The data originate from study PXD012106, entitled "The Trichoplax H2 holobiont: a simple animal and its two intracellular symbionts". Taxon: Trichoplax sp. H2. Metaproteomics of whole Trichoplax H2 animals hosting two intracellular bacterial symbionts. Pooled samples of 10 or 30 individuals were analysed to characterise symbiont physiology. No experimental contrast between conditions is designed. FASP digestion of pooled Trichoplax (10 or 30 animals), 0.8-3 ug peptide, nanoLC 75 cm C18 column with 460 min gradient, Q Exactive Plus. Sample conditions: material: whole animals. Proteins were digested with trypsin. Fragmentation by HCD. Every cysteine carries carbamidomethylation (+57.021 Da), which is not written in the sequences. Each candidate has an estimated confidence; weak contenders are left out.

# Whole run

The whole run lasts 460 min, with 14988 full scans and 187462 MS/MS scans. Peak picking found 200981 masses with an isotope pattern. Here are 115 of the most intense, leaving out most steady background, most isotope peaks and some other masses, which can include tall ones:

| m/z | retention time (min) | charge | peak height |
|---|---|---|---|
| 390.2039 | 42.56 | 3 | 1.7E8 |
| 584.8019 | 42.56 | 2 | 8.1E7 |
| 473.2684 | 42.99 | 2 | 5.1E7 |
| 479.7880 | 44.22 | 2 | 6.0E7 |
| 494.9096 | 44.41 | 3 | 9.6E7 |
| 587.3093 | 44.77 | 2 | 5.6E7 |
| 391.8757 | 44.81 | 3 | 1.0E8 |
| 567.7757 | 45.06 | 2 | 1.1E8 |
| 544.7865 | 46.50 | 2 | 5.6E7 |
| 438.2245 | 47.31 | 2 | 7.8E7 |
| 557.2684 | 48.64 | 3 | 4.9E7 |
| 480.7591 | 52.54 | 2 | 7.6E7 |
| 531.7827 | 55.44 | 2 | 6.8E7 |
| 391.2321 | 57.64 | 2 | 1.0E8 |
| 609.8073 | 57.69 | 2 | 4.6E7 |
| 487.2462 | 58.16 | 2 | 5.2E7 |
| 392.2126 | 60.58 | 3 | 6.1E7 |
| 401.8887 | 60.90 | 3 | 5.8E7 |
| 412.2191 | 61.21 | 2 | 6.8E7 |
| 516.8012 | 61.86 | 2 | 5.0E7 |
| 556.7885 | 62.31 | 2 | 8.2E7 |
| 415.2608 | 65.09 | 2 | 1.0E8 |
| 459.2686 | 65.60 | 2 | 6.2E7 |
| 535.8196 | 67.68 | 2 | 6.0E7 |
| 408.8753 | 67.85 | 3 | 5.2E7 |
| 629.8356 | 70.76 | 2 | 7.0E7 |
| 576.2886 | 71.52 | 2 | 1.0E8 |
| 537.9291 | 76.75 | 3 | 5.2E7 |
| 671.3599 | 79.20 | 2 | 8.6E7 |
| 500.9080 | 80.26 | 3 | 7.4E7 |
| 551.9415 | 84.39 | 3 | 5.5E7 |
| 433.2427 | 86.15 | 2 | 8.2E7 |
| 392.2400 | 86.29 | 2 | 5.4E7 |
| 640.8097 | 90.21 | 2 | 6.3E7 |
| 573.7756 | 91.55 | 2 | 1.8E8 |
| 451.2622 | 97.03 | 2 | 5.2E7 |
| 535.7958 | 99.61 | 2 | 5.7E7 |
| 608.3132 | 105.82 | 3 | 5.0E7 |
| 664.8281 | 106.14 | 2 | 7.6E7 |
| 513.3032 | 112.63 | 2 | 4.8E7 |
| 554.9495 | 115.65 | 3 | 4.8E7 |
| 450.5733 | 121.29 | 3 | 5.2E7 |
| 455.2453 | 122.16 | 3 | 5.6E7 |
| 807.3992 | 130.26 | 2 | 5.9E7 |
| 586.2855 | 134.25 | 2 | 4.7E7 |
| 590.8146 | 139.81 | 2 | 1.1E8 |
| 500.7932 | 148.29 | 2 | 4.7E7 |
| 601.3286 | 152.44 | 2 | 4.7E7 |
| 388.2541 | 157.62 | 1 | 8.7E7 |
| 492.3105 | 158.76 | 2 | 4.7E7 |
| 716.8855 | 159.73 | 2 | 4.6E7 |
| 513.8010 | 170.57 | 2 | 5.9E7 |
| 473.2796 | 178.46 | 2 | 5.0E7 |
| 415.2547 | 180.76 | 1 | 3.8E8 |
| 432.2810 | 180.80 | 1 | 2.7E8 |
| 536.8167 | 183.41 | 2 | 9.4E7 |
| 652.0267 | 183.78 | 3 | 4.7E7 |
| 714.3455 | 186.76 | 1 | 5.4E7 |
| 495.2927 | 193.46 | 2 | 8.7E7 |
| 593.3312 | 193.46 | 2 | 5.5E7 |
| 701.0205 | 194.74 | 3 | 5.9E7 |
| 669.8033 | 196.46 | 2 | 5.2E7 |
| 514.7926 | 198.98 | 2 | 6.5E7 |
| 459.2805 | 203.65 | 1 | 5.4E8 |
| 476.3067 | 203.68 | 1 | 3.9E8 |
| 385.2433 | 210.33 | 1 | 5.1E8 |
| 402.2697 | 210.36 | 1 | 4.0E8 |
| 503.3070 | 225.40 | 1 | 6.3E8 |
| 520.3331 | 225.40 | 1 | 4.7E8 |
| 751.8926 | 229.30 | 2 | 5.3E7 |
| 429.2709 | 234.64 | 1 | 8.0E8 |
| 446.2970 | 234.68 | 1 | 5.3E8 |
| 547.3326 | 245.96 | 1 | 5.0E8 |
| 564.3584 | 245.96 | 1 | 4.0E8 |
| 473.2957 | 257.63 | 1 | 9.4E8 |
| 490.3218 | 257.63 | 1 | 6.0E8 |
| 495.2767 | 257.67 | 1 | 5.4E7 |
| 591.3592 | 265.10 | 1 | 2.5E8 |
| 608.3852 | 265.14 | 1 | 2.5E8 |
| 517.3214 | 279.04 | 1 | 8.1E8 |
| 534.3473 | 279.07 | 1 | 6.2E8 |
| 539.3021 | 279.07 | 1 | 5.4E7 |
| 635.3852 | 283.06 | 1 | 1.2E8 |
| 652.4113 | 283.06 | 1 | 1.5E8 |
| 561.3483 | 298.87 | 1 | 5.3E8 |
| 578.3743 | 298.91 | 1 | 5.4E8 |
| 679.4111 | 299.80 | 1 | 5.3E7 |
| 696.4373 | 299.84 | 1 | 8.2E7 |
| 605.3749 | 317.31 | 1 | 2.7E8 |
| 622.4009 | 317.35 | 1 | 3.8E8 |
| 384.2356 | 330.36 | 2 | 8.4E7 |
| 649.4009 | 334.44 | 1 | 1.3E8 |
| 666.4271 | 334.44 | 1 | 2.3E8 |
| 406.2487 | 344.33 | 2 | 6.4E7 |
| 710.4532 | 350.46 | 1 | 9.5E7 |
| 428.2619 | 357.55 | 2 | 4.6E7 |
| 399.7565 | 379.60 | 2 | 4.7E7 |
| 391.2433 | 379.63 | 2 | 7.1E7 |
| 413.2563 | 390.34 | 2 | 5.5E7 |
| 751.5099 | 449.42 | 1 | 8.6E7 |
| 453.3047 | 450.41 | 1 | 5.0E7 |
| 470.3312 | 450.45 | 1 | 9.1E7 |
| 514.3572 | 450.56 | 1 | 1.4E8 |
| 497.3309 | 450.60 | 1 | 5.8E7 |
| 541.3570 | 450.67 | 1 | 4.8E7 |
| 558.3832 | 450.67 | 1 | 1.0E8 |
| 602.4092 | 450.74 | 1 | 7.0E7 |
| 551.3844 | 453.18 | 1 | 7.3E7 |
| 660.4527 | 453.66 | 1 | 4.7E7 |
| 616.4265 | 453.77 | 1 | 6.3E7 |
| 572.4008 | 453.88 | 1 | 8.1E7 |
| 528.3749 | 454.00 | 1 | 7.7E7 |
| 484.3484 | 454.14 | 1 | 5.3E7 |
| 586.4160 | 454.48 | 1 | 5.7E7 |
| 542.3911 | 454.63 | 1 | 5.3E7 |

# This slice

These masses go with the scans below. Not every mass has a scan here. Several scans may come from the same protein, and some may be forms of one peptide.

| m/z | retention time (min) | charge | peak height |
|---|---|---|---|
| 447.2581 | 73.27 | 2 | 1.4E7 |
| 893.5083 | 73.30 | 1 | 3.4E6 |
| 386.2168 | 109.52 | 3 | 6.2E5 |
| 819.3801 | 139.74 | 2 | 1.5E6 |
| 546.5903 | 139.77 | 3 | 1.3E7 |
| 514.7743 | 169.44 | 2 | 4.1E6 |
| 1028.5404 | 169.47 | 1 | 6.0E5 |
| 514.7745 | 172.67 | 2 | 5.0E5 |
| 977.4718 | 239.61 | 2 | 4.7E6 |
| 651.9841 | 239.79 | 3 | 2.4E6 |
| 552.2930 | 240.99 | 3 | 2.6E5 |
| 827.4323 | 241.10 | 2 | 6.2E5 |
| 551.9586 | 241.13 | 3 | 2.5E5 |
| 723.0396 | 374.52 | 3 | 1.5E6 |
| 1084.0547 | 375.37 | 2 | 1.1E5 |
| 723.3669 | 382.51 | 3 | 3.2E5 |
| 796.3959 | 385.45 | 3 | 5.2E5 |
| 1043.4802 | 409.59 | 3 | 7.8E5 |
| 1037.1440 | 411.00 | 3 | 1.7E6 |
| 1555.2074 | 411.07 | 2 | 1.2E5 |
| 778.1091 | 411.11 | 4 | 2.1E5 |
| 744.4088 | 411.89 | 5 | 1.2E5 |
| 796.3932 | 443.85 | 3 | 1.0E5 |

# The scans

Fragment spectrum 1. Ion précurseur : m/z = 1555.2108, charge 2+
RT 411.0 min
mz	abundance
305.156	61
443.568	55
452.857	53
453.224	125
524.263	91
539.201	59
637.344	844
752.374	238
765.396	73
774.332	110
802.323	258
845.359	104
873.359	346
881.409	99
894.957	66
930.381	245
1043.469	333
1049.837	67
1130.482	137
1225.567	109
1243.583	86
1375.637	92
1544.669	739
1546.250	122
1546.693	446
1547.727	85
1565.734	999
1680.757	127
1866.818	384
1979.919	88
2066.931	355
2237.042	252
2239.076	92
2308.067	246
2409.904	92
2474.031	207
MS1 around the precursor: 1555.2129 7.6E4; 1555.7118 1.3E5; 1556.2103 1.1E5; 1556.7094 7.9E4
Peptide: VNFCGSHAGISIGEDGPSQMALEDLAMFR [90%]
Source protein: Transketolase (TRIADDRAFT_37809, B3S0U4, Trichoplax adhaerens)
Fragment matches: 305.156 = y2-NH3 | 453.224 = y3 | 524.263 = y4 | 637.344 = y5 | 752.374 = y6 | 774.332 = a7 | 802.323 = b7 | 873.359 = b8 | 881.409 = y7 | 930.381 = b9 | 1043.469 = b10 | 1130.482 = b11 | 1225.567 = b12-H2O | 1243.583 = b12 | 1544.669 = b15 | 1546.693 = p-NH3^2+ | 1547.727 = y14-H2O | 1565.734 = y14 | 1680.757 = y15 | 1866.818 = y17 | 1979.919 = y18 | 2066.931 = y19 | 2237.042 = y21 | 2308.067 = y22

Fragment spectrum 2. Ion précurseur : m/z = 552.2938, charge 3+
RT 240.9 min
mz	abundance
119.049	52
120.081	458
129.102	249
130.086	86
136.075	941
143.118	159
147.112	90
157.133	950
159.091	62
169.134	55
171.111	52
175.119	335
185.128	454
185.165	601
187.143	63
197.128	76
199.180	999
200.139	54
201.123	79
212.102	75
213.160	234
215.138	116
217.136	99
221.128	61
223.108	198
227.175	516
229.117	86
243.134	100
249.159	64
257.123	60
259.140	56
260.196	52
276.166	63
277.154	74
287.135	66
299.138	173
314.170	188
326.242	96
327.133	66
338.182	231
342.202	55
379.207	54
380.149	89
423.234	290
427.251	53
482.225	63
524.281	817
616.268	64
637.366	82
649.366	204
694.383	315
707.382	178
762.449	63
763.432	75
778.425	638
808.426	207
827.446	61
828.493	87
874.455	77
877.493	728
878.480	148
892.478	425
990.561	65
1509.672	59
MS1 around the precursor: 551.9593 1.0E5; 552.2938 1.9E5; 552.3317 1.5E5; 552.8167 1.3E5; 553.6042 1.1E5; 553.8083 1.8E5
Peptide: AIELAANYNGITFTR as its M+1 isotope [99%]
Source protein: Transketolase (TRIADDRAFT_37809, B3S0U4, Trichoplax adhaerens)
Fragment matches: 120.081 = immonium F | 136.075 = immonium Y | 157.133 = a2 | 175.119 = y1 | 185.128 = b2 | 257.123 = int(AAN) | 259.140 = y2-NH3 | 276.166 = y2 | 314.170 = b3 | 423.234 = y3 | 427.251 = b4 | 524.281 = y4 | 637.366 = y5 | 694.383 = y6 | 808.426 = y7

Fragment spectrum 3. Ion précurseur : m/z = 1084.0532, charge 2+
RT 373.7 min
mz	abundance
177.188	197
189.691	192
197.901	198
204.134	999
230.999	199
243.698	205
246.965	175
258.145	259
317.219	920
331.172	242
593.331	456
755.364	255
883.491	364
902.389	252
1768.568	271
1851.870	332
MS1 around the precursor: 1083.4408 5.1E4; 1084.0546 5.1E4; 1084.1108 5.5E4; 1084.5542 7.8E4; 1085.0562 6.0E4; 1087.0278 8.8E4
Peptide: SSRPATAVLYGNDEIFEIGK [90%]
Source protein: Transketolase (TRIADDRAFT_37809, B3S0U4, Trichoplax adhaerens)
Fragment matches: 204.134 = y2 | 317.219 = y3 | 331.172 = b3 | 593.331 = y5 | 883.491 = b9

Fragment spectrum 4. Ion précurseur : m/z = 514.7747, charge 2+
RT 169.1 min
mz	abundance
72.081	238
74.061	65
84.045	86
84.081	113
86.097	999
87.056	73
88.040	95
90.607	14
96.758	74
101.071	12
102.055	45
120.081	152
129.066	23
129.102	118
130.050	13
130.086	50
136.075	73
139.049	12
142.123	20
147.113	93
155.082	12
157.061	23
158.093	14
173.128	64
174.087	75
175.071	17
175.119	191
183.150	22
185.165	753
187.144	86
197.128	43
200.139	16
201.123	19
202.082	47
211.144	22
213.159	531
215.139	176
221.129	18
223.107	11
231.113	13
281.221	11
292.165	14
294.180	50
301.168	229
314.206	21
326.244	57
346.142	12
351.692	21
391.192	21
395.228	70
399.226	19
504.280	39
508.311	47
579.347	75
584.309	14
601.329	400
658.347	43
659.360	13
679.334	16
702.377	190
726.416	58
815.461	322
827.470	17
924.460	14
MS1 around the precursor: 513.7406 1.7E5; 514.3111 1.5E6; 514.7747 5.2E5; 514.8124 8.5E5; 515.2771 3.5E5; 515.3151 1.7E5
Peptide: NSTFAITFK [99%]
Source protein: Transketolase (TRIADDRAFT_37809, B3S0U4, Trichoplax adhaerens)
Fragment matches: 74.061 = immonium T | 84.081 = immonium K-NH3 | 86.097 = immonium L/I | 87.056 = a1 | 120.081 = immonium F | 129.102 = y1-H2O | 130.086 = y1-NH3 | 147.113 = y1 | 174.087 = a2 | 202.082 = b2 | 294.180 = y2 | 395.228 = y3 | 508.311 = y4 | 579.347 = y5 | 726.416 = y6 | 827.470 = y7
Further peaks fit a co-eluting peptide: LVITPLTDR/2 at m/z 514.31, with 175.119 = y1 | 213.159 = b2 | 326.244 = b3 | 391.192 = y3 | 504.280 = y4 | 601.329 = y5 | 702.377 = y6 | 815.461 = y7

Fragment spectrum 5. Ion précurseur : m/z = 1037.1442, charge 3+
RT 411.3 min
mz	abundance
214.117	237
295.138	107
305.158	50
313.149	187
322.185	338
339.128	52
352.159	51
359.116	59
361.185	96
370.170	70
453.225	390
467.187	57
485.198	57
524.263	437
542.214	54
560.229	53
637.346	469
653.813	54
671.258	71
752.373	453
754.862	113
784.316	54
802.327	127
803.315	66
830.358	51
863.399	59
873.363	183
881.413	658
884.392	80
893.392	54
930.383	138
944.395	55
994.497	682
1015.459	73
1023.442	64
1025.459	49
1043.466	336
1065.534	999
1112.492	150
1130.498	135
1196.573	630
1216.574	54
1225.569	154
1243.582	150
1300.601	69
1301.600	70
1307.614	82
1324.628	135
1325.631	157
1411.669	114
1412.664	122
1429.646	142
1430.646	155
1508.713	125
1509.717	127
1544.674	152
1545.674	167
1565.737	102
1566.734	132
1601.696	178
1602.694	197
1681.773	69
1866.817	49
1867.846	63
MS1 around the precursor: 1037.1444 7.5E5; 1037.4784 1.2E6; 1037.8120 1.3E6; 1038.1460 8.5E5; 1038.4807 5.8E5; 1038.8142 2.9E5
Same neutral mass as scan 1, in a different charge state and at about the same time. Recurring here: that scan's b15, y3, y4, y5, y6, y7, y14 and y17.
Peptide: VNFCGSHAGISIGEDGPSQMALEDLAMFR [99%]
Source protein: Transketolase (TRIADDRAFT_37809, B3S0U4, Trichoplax adhaerens)
Fragment matches: 214.117 = b2 | 295.138 = int(PSQ-H2O) | 305.158 = y2-NH3 | 313.149 = int(PSQ) | 322.185 = y2 | 359.116 = int(GEDG) | 361.185 = b3 | 370.170 = int(GPSQ) | 453.225 = y3 | 524.263 = y4 | 560.229 = b5-H2O | 637.346 = y5 | 653.813 = y11-H2O^2+ | 752.373 = y6 | 754.862 = y13^2+ | 784.316 = b7-H2O | 802.327 = b7 | 863.399 = y7-H2O | 873.363 = b8 | 881.413 = y7 | 884.392 = b18-H2O^2+ | 893.392 = b18^2+ | 930.383 = b9 | 994.497 = y8 | 1025.459 = b10-H2O | 1043.466 = b10 | 1065.534 = y9 | 1112.492 = b11-H2O | 1130.498 = b11 | 1196.573 = y10 | 1225.569 = b12-H2O | 1243.582 = b12 | 1300.601 = b13 | 1301.600 = b13 13C | 1307.614 = y11-NH3 | 1324.628 = y11 | 1325.631 = y11 13C | 1411.669 = y12 | 1412.664 = y12 13C | 1429.646 = b14 | 1430.646 = b14 13C | 1508.713 = y13 | 1509.717 = y13 13C | 1544.674 = b15 | 1545.674 = b15 13C | 1565.737 = y14 | 1566.734 = y14 13C | 1601.696 = b16 | 1602.694 = b16 13C | 1866.817 = y17

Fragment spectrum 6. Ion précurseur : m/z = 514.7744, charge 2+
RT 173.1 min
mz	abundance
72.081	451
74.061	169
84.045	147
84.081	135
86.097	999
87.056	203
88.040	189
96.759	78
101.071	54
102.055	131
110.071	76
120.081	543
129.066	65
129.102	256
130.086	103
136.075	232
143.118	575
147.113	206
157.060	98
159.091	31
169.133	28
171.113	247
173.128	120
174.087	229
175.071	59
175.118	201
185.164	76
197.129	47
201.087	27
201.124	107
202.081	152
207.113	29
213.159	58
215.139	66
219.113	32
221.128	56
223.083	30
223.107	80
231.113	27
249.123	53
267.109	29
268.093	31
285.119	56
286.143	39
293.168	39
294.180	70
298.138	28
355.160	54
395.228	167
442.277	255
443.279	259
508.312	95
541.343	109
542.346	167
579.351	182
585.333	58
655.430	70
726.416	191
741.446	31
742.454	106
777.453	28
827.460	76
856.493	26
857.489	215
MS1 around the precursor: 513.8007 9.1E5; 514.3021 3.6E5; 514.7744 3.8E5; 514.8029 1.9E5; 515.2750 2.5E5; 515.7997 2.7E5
Same precursor as scan 4, but 4 min later. Shared peaks include that scan's b2, y1, y2, y3, y4, y5, y6 and y7.
Peptide: NSTFAITFK [99%]
Source protein: Transketolase (TRIADDRAFT_37809, B3S0U4, Trichoplax adhaerens)
Fragment matches: 74.061 = immonium T | 84.081 = immonium K-NH3 | 86.097 = immonium L/I | 87.056 = a1 | 120.081 = immonium F | 129.102 = y1-H2O | 130.086 = y1-NH3 | 147.113 = y1 | 174.087 = a2 | 202.081 = b2 | 285.119 = b3-H2O | 294.180 = y2 | 395.228 = y3 | 508.312 = y4 | 579.351 = y5 | 726.416 = y6 | 827.460 = y7

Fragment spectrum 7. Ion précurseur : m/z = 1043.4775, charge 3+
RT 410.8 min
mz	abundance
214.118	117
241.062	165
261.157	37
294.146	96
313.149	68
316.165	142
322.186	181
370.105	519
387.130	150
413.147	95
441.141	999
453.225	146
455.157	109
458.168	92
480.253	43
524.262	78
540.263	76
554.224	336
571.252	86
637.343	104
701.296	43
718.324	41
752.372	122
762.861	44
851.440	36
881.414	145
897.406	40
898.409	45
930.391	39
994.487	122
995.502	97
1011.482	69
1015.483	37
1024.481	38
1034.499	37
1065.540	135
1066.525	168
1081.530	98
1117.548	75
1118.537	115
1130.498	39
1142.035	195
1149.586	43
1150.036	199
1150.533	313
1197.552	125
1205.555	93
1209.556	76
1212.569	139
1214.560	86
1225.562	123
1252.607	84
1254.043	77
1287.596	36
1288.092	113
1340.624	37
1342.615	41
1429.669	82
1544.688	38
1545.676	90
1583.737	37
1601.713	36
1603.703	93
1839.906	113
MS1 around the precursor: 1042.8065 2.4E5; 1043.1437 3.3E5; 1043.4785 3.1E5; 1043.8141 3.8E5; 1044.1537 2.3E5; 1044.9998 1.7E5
Peptide: VNFCGSHAGISIGEDGPSQM(ox)ALEDLAMFR as its M+3 isotope [99%]
Source protein: Transketolase (TRIADDRAFT_37809, B3S0U4, Trichoplax adhaerens)
Fragment matches: 214.118 = b2 | 313.149 = int(PSQ) | 316.165 = int(LAM) | 322.186 = y2 | 453.225 = y3 | 524.262 = y4 | 637.343 = y5 | 752.372 = y6 | 762.861 = y13^2+ | 881.414 = y7 | 930.391 = b9 | 994.487 = y8 | 1065.540 = y9 | 1130.498 = b11 | 1212.569 = y10 | 1225.562 = b12-H2O | 1340.624 = y11 | 1544.688 = b15 | 1601.713 = b16

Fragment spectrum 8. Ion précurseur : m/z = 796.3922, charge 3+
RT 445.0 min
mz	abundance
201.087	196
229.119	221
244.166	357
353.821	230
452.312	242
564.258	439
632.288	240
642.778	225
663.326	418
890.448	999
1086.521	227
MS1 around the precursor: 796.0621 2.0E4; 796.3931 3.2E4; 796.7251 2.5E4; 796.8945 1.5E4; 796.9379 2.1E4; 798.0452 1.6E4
Peptide: YIECYIAEQNLVGVAVGCATR as its M+1 isotope [60%]; alternatively anything else [40%]
Source protein: Transketolase (TRIADDRAFT_37809, B3S0U4, Trichoplax adhaerens), if the peptide is right
Fragment matches: 201.087 = int(AE) | 564.258 = y5 | 663.326 = y6 | 890.448 = y9

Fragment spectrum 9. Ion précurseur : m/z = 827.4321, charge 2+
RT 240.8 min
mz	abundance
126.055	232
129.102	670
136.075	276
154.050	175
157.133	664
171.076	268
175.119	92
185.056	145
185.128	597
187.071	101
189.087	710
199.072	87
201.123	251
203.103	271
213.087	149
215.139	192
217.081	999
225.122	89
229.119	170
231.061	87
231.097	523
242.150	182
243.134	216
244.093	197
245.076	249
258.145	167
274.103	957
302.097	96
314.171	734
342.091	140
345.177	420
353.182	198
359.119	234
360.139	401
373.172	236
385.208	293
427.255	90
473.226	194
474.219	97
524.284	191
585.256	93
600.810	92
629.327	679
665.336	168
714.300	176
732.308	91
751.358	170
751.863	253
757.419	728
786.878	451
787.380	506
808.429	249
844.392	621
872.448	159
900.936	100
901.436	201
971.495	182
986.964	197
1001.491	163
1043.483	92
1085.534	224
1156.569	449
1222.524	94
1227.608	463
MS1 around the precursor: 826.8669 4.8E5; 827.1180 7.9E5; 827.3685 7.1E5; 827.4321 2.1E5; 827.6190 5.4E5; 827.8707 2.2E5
Peptide: AIELAANYNGITFTR [99%]
Source protein: Transketolase (TRIADDRAFT_37809, B3S0U4, Trichoplax adhaerens)
Fragment matches: 136.075 = immonium Y | 157.133 = a2 | 175.119 = y1 | 185.128 = b2 | 314.171 = b3 | 385.208 = int(ELAA) | 427.255 = b4 | 524.284 = y4 | 808.429 = y7 | 971.495 = y8 | 1085.534 = y9 | 1156.569 = y10 | 1227.608 = y11
Further peaks fit a co-eluting peptide: SEGVTEELQDDEGDIDAGDEAKEDKPRDEL/4 at m/z 826.87, with 217.081 = b2 | 274.103 = b3 | 373.172 = b4 | 474.219 = b5 | 629.327 = y5 | 732.308 = b7 | 757.419 = y6 | 872.448 = y7 | 1001.491 = y8

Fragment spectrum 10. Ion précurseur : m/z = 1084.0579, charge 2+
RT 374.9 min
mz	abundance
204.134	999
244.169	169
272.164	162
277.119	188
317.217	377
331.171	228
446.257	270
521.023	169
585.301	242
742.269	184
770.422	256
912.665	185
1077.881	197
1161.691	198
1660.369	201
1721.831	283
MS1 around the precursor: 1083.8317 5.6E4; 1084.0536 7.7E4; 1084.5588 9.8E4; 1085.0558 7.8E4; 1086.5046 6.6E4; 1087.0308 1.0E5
The same precursor as scan 3. The peaks in common include that scan's b3, y2 and y3.
Peptide: SSRPATAVLYGNDEIFEIGK [90%]
Source protein: Transketolase (TRIADDRAFT_37809, B3S0U4, Trichoplax adhaerens)
Fragment matches: 204.134 = y2 | 277.119 = int(FE) | 317.217 = y3 | 331.171 = b3 | 446.257 = y4 | 770.422 = b8 | 1721.831 = b16

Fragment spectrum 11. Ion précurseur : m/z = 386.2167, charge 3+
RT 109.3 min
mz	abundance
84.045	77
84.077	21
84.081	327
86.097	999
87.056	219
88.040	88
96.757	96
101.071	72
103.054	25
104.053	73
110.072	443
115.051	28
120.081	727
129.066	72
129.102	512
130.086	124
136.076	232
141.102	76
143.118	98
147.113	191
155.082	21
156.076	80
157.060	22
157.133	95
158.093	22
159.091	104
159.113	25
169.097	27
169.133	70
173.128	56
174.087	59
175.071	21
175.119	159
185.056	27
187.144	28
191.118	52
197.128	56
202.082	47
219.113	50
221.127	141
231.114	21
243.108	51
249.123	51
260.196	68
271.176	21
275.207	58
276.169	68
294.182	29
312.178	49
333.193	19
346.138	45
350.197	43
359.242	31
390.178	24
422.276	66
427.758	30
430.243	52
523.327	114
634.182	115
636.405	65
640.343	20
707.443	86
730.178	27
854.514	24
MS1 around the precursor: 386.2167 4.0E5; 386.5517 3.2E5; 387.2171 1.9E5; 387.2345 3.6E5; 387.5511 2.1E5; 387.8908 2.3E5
Compared with scan 4, this peptide measures about 128.09 Da heavier. Shared peaks include scan 4's b2 and y1. Moved by the same mass: that scan's y2 to 422.276 (y3 here), y3 to 523.327 (y4 here), y4 to 636.405 (y5 here), y5 to 707.443 (y6 here), y6 to 854.514 (y7 here).
Peptide: NSTFAITFKK [99%]
Source protein: Transketolase (TRIADDRAFT_37809, B3S0U4, Trichoplax adhaerens)
Fragment matches: 84.081 = immonium K-NH3 | 86.097 = immonium L/I | 87.056 = a1 | 120.081 = immonium F | 129.102 = y1-H2O | 130.086 = y1-NH3 | 147.113 = y1 | 174.087 = a2 | 185.056 = b2-NH3 | 191.118 = int(FA-CO) | 202.082 = b2 | 219.113 = int(FA) | 221.127 = int(TF-CO) | 231.114 = int(TF-H2O) | 249.123 = int(TF) | 275.207 = y2 | 276.169 = int(FK) | 422.276 = y3 | 427.758 = y7^2+ | 523.327 = y4 | 636.405 = y5 | 707.443 = y6 | 854.514 = y7

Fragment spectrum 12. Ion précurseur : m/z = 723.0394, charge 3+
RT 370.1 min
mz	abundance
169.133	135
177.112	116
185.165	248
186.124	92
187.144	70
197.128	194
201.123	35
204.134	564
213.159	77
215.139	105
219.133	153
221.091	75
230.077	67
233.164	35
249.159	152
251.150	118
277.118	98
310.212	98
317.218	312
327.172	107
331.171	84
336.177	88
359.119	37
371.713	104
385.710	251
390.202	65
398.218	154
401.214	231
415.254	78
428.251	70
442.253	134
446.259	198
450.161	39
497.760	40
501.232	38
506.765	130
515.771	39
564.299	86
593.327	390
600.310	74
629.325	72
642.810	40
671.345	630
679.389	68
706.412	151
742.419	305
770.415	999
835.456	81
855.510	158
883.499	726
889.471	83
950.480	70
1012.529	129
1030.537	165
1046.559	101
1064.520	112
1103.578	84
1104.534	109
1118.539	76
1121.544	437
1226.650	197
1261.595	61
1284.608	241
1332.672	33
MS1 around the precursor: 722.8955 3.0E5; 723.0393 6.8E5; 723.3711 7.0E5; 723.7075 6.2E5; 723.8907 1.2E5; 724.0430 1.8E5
The same neutral mass as scan 3, at another charge, but 4 min earlier. Shared peaks include scan 3's b3, b9, y2, y3 and y5.
Peptide: SSRPATAVLYGNDEIFEIGK [99%]
Source protein: Transketolase (TRIADDRAFT_37809, B3S0U4, Trichoplax adhaerens)
Fragment matches: 185.165 = int(VL-CO) | 186.124 = y2-H2O | 204.134 = y2 | 213.159 = int(VL) | 221.091 = int(YG) | 230.077 = int(ND) | 277.118 = int(FE) | 317.218 = y3 | 327.172 = b7-H2O^2+ | 331.171 = b3 | 336.177 = b7^2+ | 359.119 = int(NDE) | 385.710 = b8^2+ | 390.202 = int(EIF) | 428.251 = y4-H2O | 442.253 = b9^2+ | 446.259 = y4 | 450.161 = int(YGND) | 593.327 = y5 | 600.310 = b6 | 642.810 = y11^2+ | 671.345 = b7 | 706.412 = y6 | 742.419 = a8 | 770.415 = b8 | 835.456 = y7 | 883.499 = b9 | 950.480 = y8 | 1046.559 = b10 | 1064.520 = y9 | 1103.578 = b11 | 1121.544 = y10 | 1284.608 = y11

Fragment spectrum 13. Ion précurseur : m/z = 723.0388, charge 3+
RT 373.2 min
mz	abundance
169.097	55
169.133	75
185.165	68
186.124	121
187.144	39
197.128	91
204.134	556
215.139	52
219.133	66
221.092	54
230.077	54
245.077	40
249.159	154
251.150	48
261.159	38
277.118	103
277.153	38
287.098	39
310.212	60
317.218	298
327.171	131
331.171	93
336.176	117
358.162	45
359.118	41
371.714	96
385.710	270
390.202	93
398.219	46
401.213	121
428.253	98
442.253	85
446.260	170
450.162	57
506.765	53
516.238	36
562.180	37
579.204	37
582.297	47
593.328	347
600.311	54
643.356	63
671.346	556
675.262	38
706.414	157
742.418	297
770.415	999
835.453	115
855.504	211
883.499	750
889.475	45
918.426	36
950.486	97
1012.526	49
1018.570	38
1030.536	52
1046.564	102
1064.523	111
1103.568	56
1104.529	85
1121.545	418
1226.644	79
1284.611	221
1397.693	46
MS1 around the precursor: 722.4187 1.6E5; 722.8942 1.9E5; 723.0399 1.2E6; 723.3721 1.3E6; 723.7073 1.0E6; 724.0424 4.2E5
The same precursor as scan 12, but 3 min later. Shared peaks include scan 12's y4, y5, y6, y7, y8, y9, y10 and y11.
Peptide: SSRPATAVLYGNDEIFEIGK [99%]
Source protein: Transketolase (TRIADDRAFT_37809, B3S0U4, Trichoplax adhaerens)
Fragment matches: 169.097 = int(PA) | 186.124 = y2-H2O | 204.134 = y2 | 221.092 = int(YG) | 230.077 = int(ND) | 245.077 = int(DE) | 249.159 = int(LY-CO) | 261.159 = int(IF) | 277.118 = int(FE) | 277.153 = int(LY) | 287.098 = int(GND) | 317.218 = y3 | 327.171 = b7-H2O^2+ | 331.171 = b3 | 336.176 = b7^2+ | 358.162 = int(DEI) | 359.118 = int(NDE) | 385.710 = b8^2+ | 390.202 = int(EIF) | 428.253 = y4-H2O | 442.253 = b9^2+ | 446.260 = y4 | 450.162 = int(YGND) | 582.297 = b6-H2O | 593.328 = y5 | 600.311 = b6 | 643.356 = a7 | 671.346 = b7 | 706.414 = y6 | 742.418 = a8 | 770.415 = b8 | 835.453 = y7 | 855.504 = a9 | 883.499 = b9 | 950.486 = y8 | 1018.570 = a10 | 1046.564 = b10 | 1064.523 = y9 | 1104.529 = y10-NH3 | 1121.545 = y10 | 1284.611 = y11 | 1397.693 = y12

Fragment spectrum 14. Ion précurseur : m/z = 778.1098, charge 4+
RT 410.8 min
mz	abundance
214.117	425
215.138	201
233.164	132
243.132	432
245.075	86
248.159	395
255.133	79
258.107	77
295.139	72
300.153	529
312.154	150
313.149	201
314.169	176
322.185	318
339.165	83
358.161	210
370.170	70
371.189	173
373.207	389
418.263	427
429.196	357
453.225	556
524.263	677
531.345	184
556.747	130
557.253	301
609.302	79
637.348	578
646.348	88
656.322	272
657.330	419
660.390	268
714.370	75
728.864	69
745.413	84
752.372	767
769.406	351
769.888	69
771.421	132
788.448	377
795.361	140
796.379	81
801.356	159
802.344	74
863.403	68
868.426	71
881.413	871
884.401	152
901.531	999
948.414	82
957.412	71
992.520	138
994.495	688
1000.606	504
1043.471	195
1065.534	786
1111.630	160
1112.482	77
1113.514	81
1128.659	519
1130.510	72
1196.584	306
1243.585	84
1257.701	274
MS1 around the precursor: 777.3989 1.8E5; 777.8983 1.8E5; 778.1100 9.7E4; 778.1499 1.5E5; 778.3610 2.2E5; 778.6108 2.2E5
Same neutral mass as scan 5, in a different charge state. The peaks in common include scan 5's y3, y4, y5, y6, y7, y8, y9 and y10.
Peptide: VNFCGSHAGISIGEDGPSQMALEDLAMFR [99%]
Source protein: Transketolase (TRIADDRAFT_37809, B3S0U4, Trichoplax adhaerens)
Fragment matches: 214.117 = b2 | 215.138 = int(LE-CO) | 243.132 = int(LE) | 245.075 = int(ED) | 295.139 = int(PSQ-H2O) | 300.153 = int(IGE) | 313.149 = int(PSQ) | 314.169 = int(ALE) | 322.185 = y2 | 358.161 = int(LED) | 370.170 = int(GPSQ) | 429.196 = int(ALED) | 453.225 = y3 | 524.263 = y4 | 556.747 = b11-H2O^2+ | 637.348 = y5 | 752.372 = y6 | 801.356 = b16^2+ | 863.403 = y7-H2O | 881.413 = y7 | 884.401 = b18-H2O^2+ | 948.414 = b19-H2O^2+ | 957.412 = b19^2+ | 994.495 = y8 | 1043.471 = b10 | 1065.534 = y9 | 1112.482 = b11-H2O | 1130.510 = b11 | 1196.584 = y10 | 1243.585 = b12

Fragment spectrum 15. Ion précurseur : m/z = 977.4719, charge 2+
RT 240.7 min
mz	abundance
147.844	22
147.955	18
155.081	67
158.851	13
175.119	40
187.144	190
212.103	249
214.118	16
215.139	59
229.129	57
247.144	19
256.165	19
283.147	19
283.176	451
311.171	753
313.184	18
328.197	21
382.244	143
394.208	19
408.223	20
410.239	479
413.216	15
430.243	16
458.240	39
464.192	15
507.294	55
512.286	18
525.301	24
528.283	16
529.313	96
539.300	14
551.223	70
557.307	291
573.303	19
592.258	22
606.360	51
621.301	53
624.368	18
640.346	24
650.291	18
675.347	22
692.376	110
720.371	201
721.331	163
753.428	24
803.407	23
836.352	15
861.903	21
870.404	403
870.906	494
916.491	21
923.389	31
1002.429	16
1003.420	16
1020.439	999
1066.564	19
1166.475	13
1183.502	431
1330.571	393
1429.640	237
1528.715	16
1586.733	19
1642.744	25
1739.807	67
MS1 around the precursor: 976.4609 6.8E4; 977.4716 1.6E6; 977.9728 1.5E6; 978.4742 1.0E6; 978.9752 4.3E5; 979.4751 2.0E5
Peptide: TIPGGVVFYPSDAVSCER [99%]
Source protein: Transketolase (TRIADDRAFT_37809, B3S0U4, Trichoplax adhaerens)
Fragment matches: 155.081 = int(PG) | 175.119 = y1 | 187.144 = a2 | 212.103 = int(PGG) | 214.118 = int(GGV) | 215.139 = b2 | 247.144 = int(VF) | 256.165 = int(GVV) | 311.171 = int(PGGV) | 313.184 = int(GGVV) | 408.223 = b5-H2O | 410.239 = int(PGGVV) | 464.192 = y3 | 507.294 = b6-H2O | 525.301 = b6 | 551.223 = y4 | 557.307 = int(PGGVVF) | 592.258 = y10^2+ | 606.360 = b7-H2O | 624.368 = b7 | 650.291 = y5 | 721.331 = y6 | 753.428 = b8-H2O | 836.352 = y7 | 870.404 = y16^2+ | 870.906 = y16^2+ 13C | 916.491 = b9-H2O | 923.389 = y8 | 1002.429 = y9-H2O | 1003.420 = y9-NH3 | 1020.439 = y9 | 1166.475 = y10-NH3 | 1183.502 = y10 | 1330.571 = y11 | 1429.640 = y12 | 1528.715 = y13 | 1642.744 = y15 | 1739.807 = y16

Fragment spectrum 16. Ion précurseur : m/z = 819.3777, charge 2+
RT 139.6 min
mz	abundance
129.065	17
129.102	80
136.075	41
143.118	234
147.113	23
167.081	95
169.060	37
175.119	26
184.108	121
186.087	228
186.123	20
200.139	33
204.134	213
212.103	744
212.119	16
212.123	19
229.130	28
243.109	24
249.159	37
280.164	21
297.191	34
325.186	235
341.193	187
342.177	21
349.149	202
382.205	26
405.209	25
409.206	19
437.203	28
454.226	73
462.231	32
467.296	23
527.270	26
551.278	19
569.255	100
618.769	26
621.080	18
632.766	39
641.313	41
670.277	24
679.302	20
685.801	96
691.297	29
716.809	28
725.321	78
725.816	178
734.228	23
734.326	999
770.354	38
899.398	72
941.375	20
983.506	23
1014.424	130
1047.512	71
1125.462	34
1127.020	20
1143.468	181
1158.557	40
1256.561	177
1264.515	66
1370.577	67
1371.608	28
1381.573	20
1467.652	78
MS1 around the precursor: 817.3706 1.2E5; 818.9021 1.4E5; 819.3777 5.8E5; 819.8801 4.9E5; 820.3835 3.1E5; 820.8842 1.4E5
Peptide: GIPNIEDEENWHGK [99%]
Source protein: Transketolase (TRIADDRAFT_37809, B3S0U4, Trichoplax adhaerens)
Fragment matches: 129.102 = y1-H2O | 143.118 = a2 | 147.113 = y1 | 184.108 = int(PN-CO) | 186.123 = y2-H2O | 204.134 = y2 | 212.103 = int(PN) | 325.186 = int(IPN) | 341.193 = y3 | 382.205 = b4 | 454.226 = int(PNIE) | 527.270 = y4 | 569.255 = int(PNIED) | 641.313 = y5 | 685.801 = y11^2+ | 725.321 = y12-H2O^2+ | 725.816 = y12-NH3^2+ | 734.326 = y12^2+ | 770.354 = y6 | 899.398 = y7 | 1014.424 = y8 | 1125.462 = y9-H2O | 1143.468 = y9 | 1256.561 = y10 | 1467.652 = y12

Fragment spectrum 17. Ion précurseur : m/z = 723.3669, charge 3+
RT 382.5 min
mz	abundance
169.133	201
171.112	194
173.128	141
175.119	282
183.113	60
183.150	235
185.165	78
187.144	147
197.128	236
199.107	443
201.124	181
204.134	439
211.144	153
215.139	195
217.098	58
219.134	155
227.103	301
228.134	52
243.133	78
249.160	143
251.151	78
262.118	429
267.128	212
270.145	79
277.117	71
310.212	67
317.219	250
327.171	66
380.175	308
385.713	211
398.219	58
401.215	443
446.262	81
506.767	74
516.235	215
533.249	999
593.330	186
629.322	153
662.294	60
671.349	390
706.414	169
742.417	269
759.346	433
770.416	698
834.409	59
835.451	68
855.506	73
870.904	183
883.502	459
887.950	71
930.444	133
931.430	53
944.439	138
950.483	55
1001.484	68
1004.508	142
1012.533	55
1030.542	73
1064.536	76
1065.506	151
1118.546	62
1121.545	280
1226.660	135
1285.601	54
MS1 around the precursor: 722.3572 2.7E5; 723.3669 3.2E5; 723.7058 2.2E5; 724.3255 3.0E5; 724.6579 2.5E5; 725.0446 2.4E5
Against scan 10, the neutral mass is about 0.98 Da heavier. The peaks in common include scan 10's b8, y2, y3 and y4.
Peptide: SSRPATAVLYGN(deam)DEIFEIGK [75%]; alternatively anything else [25%]
Source protein: Transketolase (TRIADDRAFT_37809, B3S0U4, Trichoplax adhaerens), if the peptide is right
Fragment matches: 204.134 = y2 | 270.145 = int(PAT) | 317.219 = y3 | 327.171 = b7-H2O^2+ | 385.713 = b8^2+ | 446.262 = y4 | 593.330 = y5 | 671.349 = b7 | 706.414 = y6 | 742.417 = a8 | 770.416 = b8 | 835.451 = y7 | 855.506 = a9 | 883.502 = b9 | 950.483 = y8 | 1065.506 = y9 | 1285.601 = y11

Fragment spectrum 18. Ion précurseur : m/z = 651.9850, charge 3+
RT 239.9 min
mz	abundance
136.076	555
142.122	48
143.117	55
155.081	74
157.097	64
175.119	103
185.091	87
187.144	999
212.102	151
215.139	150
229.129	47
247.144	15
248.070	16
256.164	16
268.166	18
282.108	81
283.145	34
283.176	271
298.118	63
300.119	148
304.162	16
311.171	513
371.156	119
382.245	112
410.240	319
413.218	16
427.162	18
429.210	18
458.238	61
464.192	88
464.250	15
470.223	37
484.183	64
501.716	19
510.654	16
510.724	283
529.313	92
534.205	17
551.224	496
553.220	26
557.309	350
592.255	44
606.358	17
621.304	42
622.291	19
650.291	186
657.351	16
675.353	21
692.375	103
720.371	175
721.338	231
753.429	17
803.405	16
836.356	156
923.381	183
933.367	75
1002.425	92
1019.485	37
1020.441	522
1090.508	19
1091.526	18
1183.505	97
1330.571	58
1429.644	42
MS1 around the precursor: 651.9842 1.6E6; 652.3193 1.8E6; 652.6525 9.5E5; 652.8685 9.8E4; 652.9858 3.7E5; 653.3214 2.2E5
The same neutral mass as scan 15, in a different charge state. Recurring here: that scan's y5, y7, y8, y9, y10, y10^2+, y11 and y12.
Peptide: TIPGGVVFYPSDAVSCER [99%]
Source protein: Transketolase (TRIADDRAFT_37809, B3S0U4, Trichoplax adhaerens)
Fragment matches: 136.076 = immonium Y | 155.081 = int(PG) | 157.097 = int(GV) | 175.119 = y1 | 185.091 = int(PS) | 187.144 = a2 | 212.102 = int(PGG) | 215.139 = b2 | 247.144 = int(VF) | 248.070 = int(SC) | 256.164 = int(GVV) | 268.166 = int(IPG) | 282.108 = int(PSD-H2O) | 300.119 = int(PSD) | 304.162 = y2 | 311.171 = int(PGGV) | 371.156 = int(PSDA) | 410.240 = int(PGGVV) | 464.192 = y3 | 470.223 = int(PSDAV) | 501.716 = y9-H2O^2+ | 510.724 = y9^2+ | 551.224 = y4 | 557.309 = int(PGGVVF) | 592.255 = y10^2+ | 606.358 = b7-H2O | 650.291 = y5 | 753.429 = b8-H2O | 836.356 = y7 | 923.381 = y8 | 1002.425 = y9-H2O | 1020.441 = y9 | 1183.505 = y10 | 1330.571 = y11 | 1429.644 = y12

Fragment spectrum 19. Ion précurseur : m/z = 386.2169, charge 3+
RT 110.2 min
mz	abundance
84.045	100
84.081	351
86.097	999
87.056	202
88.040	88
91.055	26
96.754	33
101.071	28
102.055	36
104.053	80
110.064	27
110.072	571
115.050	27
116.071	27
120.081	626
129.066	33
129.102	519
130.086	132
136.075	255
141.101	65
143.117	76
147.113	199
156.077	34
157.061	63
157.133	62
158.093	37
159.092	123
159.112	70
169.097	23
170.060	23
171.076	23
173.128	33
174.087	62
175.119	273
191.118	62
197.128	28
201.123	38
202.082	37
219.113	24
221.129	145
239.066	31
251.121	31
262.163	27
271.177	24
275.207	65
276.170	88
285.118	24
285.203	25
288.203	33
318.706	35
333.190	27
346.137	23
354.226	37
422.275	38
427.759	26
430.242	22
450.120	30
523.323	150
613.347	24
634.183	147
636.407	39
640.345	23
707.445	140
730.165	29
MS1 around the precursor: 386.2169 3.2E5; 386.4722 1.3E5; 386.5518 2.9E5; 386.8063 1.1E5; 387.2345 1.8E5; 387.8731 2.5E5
The same precursor as scan 11. Shared peaks include that scan's b2, y1, y2, y3, y4, y5, y6 and y7^2+.
Peptide: NSTFAITFKK [99%]
Source protein: Transketolase (TRIADDRAFT_37809, B3S0U4, Trichoplax adhaerens)
Fragment matches: 84.081 = immonium K-NH3 | 86.097 = immonium L/I | 87.056 = a1 | 120.081 = immonium F | 129.102 = y1-H2O | 130.086 = y1-NH3 | 147.113 = y1 | 174.087 = a2 | 191.118 = int(FA-CO) | 202.082 = b2 | 219.113 = int(FA) | 262.163 = y4^2+ | 275.207 = y2 | 276.170 = int(FK) | 285.118 = b3-H2O | 318.706 = y5^2+ | 354.226 = y6^2+ | 422.275 = y3 | 427.759 = y7^2+ | 523.323 = y4 | 636.407 = y5 | 707.445 = y6

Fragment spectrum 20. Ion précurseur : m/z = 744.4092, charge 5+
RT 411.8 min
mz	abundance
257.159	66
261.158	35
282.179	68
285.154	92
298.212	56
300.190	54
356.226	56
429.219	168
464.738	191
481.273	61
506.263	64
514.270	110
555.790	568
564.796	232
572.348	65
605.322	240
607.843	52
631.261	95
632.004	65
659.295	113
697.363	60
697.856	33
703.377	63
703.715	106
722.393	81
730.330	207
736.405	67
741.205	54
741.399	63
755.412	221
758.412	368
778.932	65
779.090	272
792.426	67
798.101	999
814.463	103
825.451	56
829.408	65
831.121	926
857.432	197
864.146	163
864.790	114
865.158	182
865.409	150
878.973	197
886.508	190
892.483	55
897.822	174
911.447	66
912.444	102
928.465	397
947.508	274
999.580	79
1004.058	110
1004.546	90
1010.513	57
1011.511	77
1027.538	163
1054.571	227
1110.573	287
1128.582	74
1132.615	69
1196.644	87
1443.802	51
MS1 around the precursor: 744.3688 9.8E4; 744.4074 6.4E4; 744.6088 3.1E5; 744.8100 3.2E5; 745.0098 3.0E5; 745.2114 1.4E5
Peptide: VVVKSDNDAVTVVGAGVTLHEAISAANTLKGEGINIR [99%]
Source protein: Transketolase (TRIADDRAFT_37809, B3S0U4, Trichoplax adhaerens)
Fragment matches: 282.179 = int(VTV-H2O) | 285.154 = int(GIN) | 298.212 = b3 | 300.190 = int(VTV) | 429.219 = b8^2+ | 464.738 = b9^2+ | 514.270 = b10^2+ | 555.790 = b11-H2O^2+ | 564.796 = b11^2+ | 572.348 = y5 | 605.322 = b12-H2O^2+ | 607.843 = y11^2+ | 632.004 = y18^3+ | 703.377 = y20^3+ | 703.715 = y20^3+ 13C | 722.393 = y14^2+ | 736.405 = y21^3+ | 755.412 = y22^3+ | 758.412 = y7 | 778.932 = y15^2+ | 779.090 = y23^3+ | 798.101 = y24^3+ | 814.463 = y16^2+ | 831.121 = y25^3+ | 857.432 = b8 | 864.146 = y26^3+ | 878.973 = y17^2+ | 886.508 = y8 | 897.822 = y27^3+ | 911.447 = b9-NH3 | 928.465 = b9 | 947.508 = y18^2+ | 999.580 = y9 | 1004.058 = y19^2+ | 1010.513 = b10-NH3 | 1027.538 = b10 | 1054.571 = y20^2+ | 1110.573 = b11-H2O | 1128.582 = b11 | 1132.615 = y22^2+ | 1196.644 = y24^2+ | 1443.802 = y14

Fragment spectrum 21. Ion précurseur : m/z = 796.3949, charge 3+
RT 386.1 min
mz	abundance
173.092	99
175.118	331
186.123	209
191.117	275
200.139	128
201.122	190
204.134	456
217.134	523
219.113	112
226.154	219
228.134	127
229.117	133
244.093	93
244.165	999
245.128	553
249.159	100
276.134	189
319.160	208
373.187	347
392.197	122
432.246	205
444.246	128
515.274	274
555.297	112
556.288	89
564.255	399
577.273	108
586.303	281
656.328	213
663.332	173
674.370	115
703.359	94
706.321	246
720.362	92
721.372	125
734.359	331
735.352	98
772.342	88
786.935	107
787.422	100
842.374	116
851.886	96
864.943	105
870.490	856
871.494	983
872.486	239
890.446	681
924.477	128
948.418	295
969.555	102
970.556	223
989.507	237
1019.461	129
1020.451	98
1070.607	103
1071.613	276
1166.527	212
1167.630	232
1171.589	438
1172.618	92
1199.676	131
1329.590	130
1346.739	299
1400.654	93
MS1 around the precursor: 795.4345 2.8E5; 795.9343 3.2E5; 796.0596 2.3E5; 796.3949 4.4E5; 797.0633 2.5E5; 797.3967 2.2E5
Peptide: YIECYIAEQNLVGVAVGCATR as its M+1 isotope [85%]; alternatively anything else [15%]
Source protein: Transketolase (TRIADDRAFT_37809, B3S0U4, Trichoplax adhaerens)
Fragment matches: 175.118 = y1 | 249.159 = a2 | 564.255 = y5 | 663.332 = y6 | 734.359 = y7 | 842.374 = b6 | 890.446 = y9 | 989.507 = y10

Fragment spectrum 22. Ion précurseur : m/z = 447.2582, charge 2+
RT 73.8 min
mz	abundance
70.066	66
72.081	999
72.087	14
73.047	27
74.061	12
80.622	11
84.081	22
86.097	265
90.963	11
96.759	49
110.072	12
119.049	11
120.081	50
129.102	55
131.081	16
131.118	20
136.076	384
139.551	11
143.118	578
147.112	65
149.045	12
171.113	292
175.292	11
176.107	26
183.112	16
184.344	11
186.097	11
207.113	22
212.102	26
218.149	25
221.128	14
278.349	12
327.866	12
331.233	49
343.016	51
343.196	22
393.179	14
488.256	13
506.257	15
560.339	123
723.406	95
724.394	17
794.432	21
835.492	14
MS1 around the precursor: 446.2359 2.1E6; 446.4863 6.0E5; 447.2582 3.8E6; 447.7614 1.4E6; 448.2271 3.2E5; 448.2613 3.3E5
Peptide: VAYGTALAK [99%]
Source protein: Transketolase (TRIADDRAFT_37809, B3S0U4, Trichoplax adhaerens)
Fragment matches: 72.081 = immonium V | 74.061 = immonium T | 84.081 = immonium K-NH3 | 86.097 = immonium L/I | 129.102 = y1-H2O | 136.076 = immonium Y | 143.118 = a2 | 147.112 = y1 | 171.113 = b2 | 218.149 = y2 | 331.233 = y3 | 343.196 = int(GTAL) | 560.339 = y6 | 723.406 = y7 | 794.432 = y8

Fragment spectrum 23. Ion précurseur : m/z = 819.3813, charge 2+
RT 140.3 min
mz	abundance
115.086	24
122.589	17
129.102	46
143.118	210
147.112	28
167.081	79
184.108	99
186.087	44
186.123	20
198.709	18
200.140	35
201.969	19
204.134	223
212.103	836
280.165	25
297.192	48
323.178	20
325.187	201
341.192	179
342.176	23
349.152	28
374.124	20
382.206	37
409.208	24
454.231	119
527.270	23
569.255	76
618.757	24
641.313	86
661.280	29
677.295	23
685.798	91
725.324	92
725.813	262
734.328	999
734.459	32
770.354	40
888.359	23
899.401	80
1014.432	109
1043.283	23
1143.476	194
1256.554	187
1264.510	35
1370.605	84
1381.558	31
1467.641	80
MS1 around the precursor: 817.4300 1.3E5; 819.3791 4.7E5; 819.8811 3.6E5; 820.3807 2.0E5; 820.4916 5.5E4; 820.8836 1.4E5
Same precursor as scan 16. Recurring here: that scan's y6, y7, y8, y9, y10, y11^2+, y12 and y12^2+.
Peptide: GIPNIEDEENWHGK [99%]
Source protein: Transketolase (TRIADDRAFT_37809, B3S0U4, Trichoplax adhaerens)
Fragment matches: 129.102 = y1-H2O | 143.118 = a2 | 147.112 = y1 | 184.108 = int(PN-CO) | 186.123 = y2-H2O | 204.134 = y2 | 212.103 = int(PN) | 325.187 = int(IPN) | 341.192 = y3 | 382.206 = b4 | 454.231 = int(PNIE) | 527.270 = y4 | 569.255 = int(PNIED) | 641.313 = y5 | 677.295 = y11-NH3^2+ | 685.798 = y11^2+ | 725.324 = y12-H2O^2+ | 725.813 = y12-NH3^2+ | 734.328 = y12^2+ | 770.354 = y6 | 899.401 = y7 | 1014.432 = y8 | 1143.476 = y9 | 1256.554 = y10 | 1370.605 = y11 | 1467.641 = y12

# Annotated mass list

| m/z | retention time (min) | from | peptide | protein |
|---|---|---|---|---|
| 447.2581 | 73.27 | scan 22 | VAYGTALAK | Transketolase (B3S0U4) |
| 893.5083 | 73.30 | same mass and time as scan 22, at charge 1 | VAYGTALAK | Transketolase (B3S0U4) |
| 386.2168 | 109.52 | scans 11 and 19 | NSTFAITFKK | Transketolase (B3S0U4) |
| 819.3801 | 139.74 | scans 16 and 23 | GIPNIEDEENWHGK | Transketolase (B3S0U4) |
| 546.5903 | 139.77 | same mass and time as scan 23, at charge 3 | GIPNIEDEENWHGK | Transketolase (B3S0U4) |
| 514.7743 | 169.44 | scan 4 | NSTFAITFK | Transketolase (B3S0U4) |
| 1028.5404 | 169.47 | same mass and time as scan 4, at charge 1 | NSTFAITFK | Transketolase (B3S0U4) |
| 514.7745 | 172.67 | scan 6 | NSTFAITFK | Transketolase (B3S0U4) |
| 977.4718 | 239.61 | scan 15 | TIPGGVVFYPSDAVSCER | Transketolase (B3S0U4) |
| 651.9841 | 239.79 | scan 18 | TIPGGVVFYPSDAVSCER | Transketolase (B3S0U4) |
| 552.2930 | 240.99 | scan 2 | AIELAANYNGITFTR as its M+1 isotope | Transketolase (B3S0U4) |
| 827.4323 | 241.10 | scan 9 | AIELAANYNGITFTR | Transketolase (B3S0U4) |
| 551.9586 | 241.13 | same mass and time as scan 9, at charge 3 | AIELAANYNGITFTR | Transketolase (B3S0U4) |
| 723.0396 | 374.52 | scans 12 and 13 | SSRPATAVLYGNDEIFEIGK | Transketolase (B3S0U4) |
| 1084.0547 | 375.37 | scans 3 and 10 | SSRPATAVLYGNDEIFEIGK | Transketolase (B3S0U4) |
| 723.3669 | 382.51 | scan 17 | SSRPATAVLYGN(deam)DEIFEIGK (uncertain) | Transketolase (B3S0U4), if the peptide is right |
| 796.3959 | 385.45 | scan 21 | YIECYIAEQNLVGVAVGCATR as its M+1 isotope | Transketolase (B3S0U4) |
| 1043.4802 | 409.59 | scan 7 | VNFCGSHAGISIGEDGPSQM(ox)ALEDLAMFR as its M+3 isotope | Transketolase (B3S0U4) |
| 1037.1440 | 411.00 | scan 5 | VNFCGSHAGISIGEDGPSQMALEDLAMFR | Transketolase (B3S0U4) |
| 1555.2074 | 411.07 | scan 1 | VNFCGSHAGISIGEDGPSQMALEDLAMFR | Transketolase (B3S0U4) |
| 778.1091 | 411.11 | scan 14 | VNFCGSHAGISIGEDGPSQMALEDLAMFR | Transketolase (B3S0U4) |
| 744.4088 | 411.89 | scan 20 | VVVKSDNDAVTVVGAGVTLHEAISAANTLKGEGINIR | Transketolase (B3S0U4) |
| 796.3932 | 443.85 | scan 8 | YIECYIAEQNLVGVAVGCATR as its M+1 isotope (uncertain) | Transketolase (B3S0U4), if the peptide is right |

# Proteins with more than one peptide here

- Scans 1, 2, 3, 4, 5, 6, 7, 9, 10, 11, 12, 13, 14, 15, 16, 18, 19, 20, 21, 22 and 23: 10 peptides of Transketolase (TRIADDRAFT_37809, B3S0U4, Trichoplax adhaerens). These scans cover residues 251-264, 322-330, 347-356, 362-382, 413-494 and 497-533 of its 624 residues. Scans 8 and 17 may belong here too.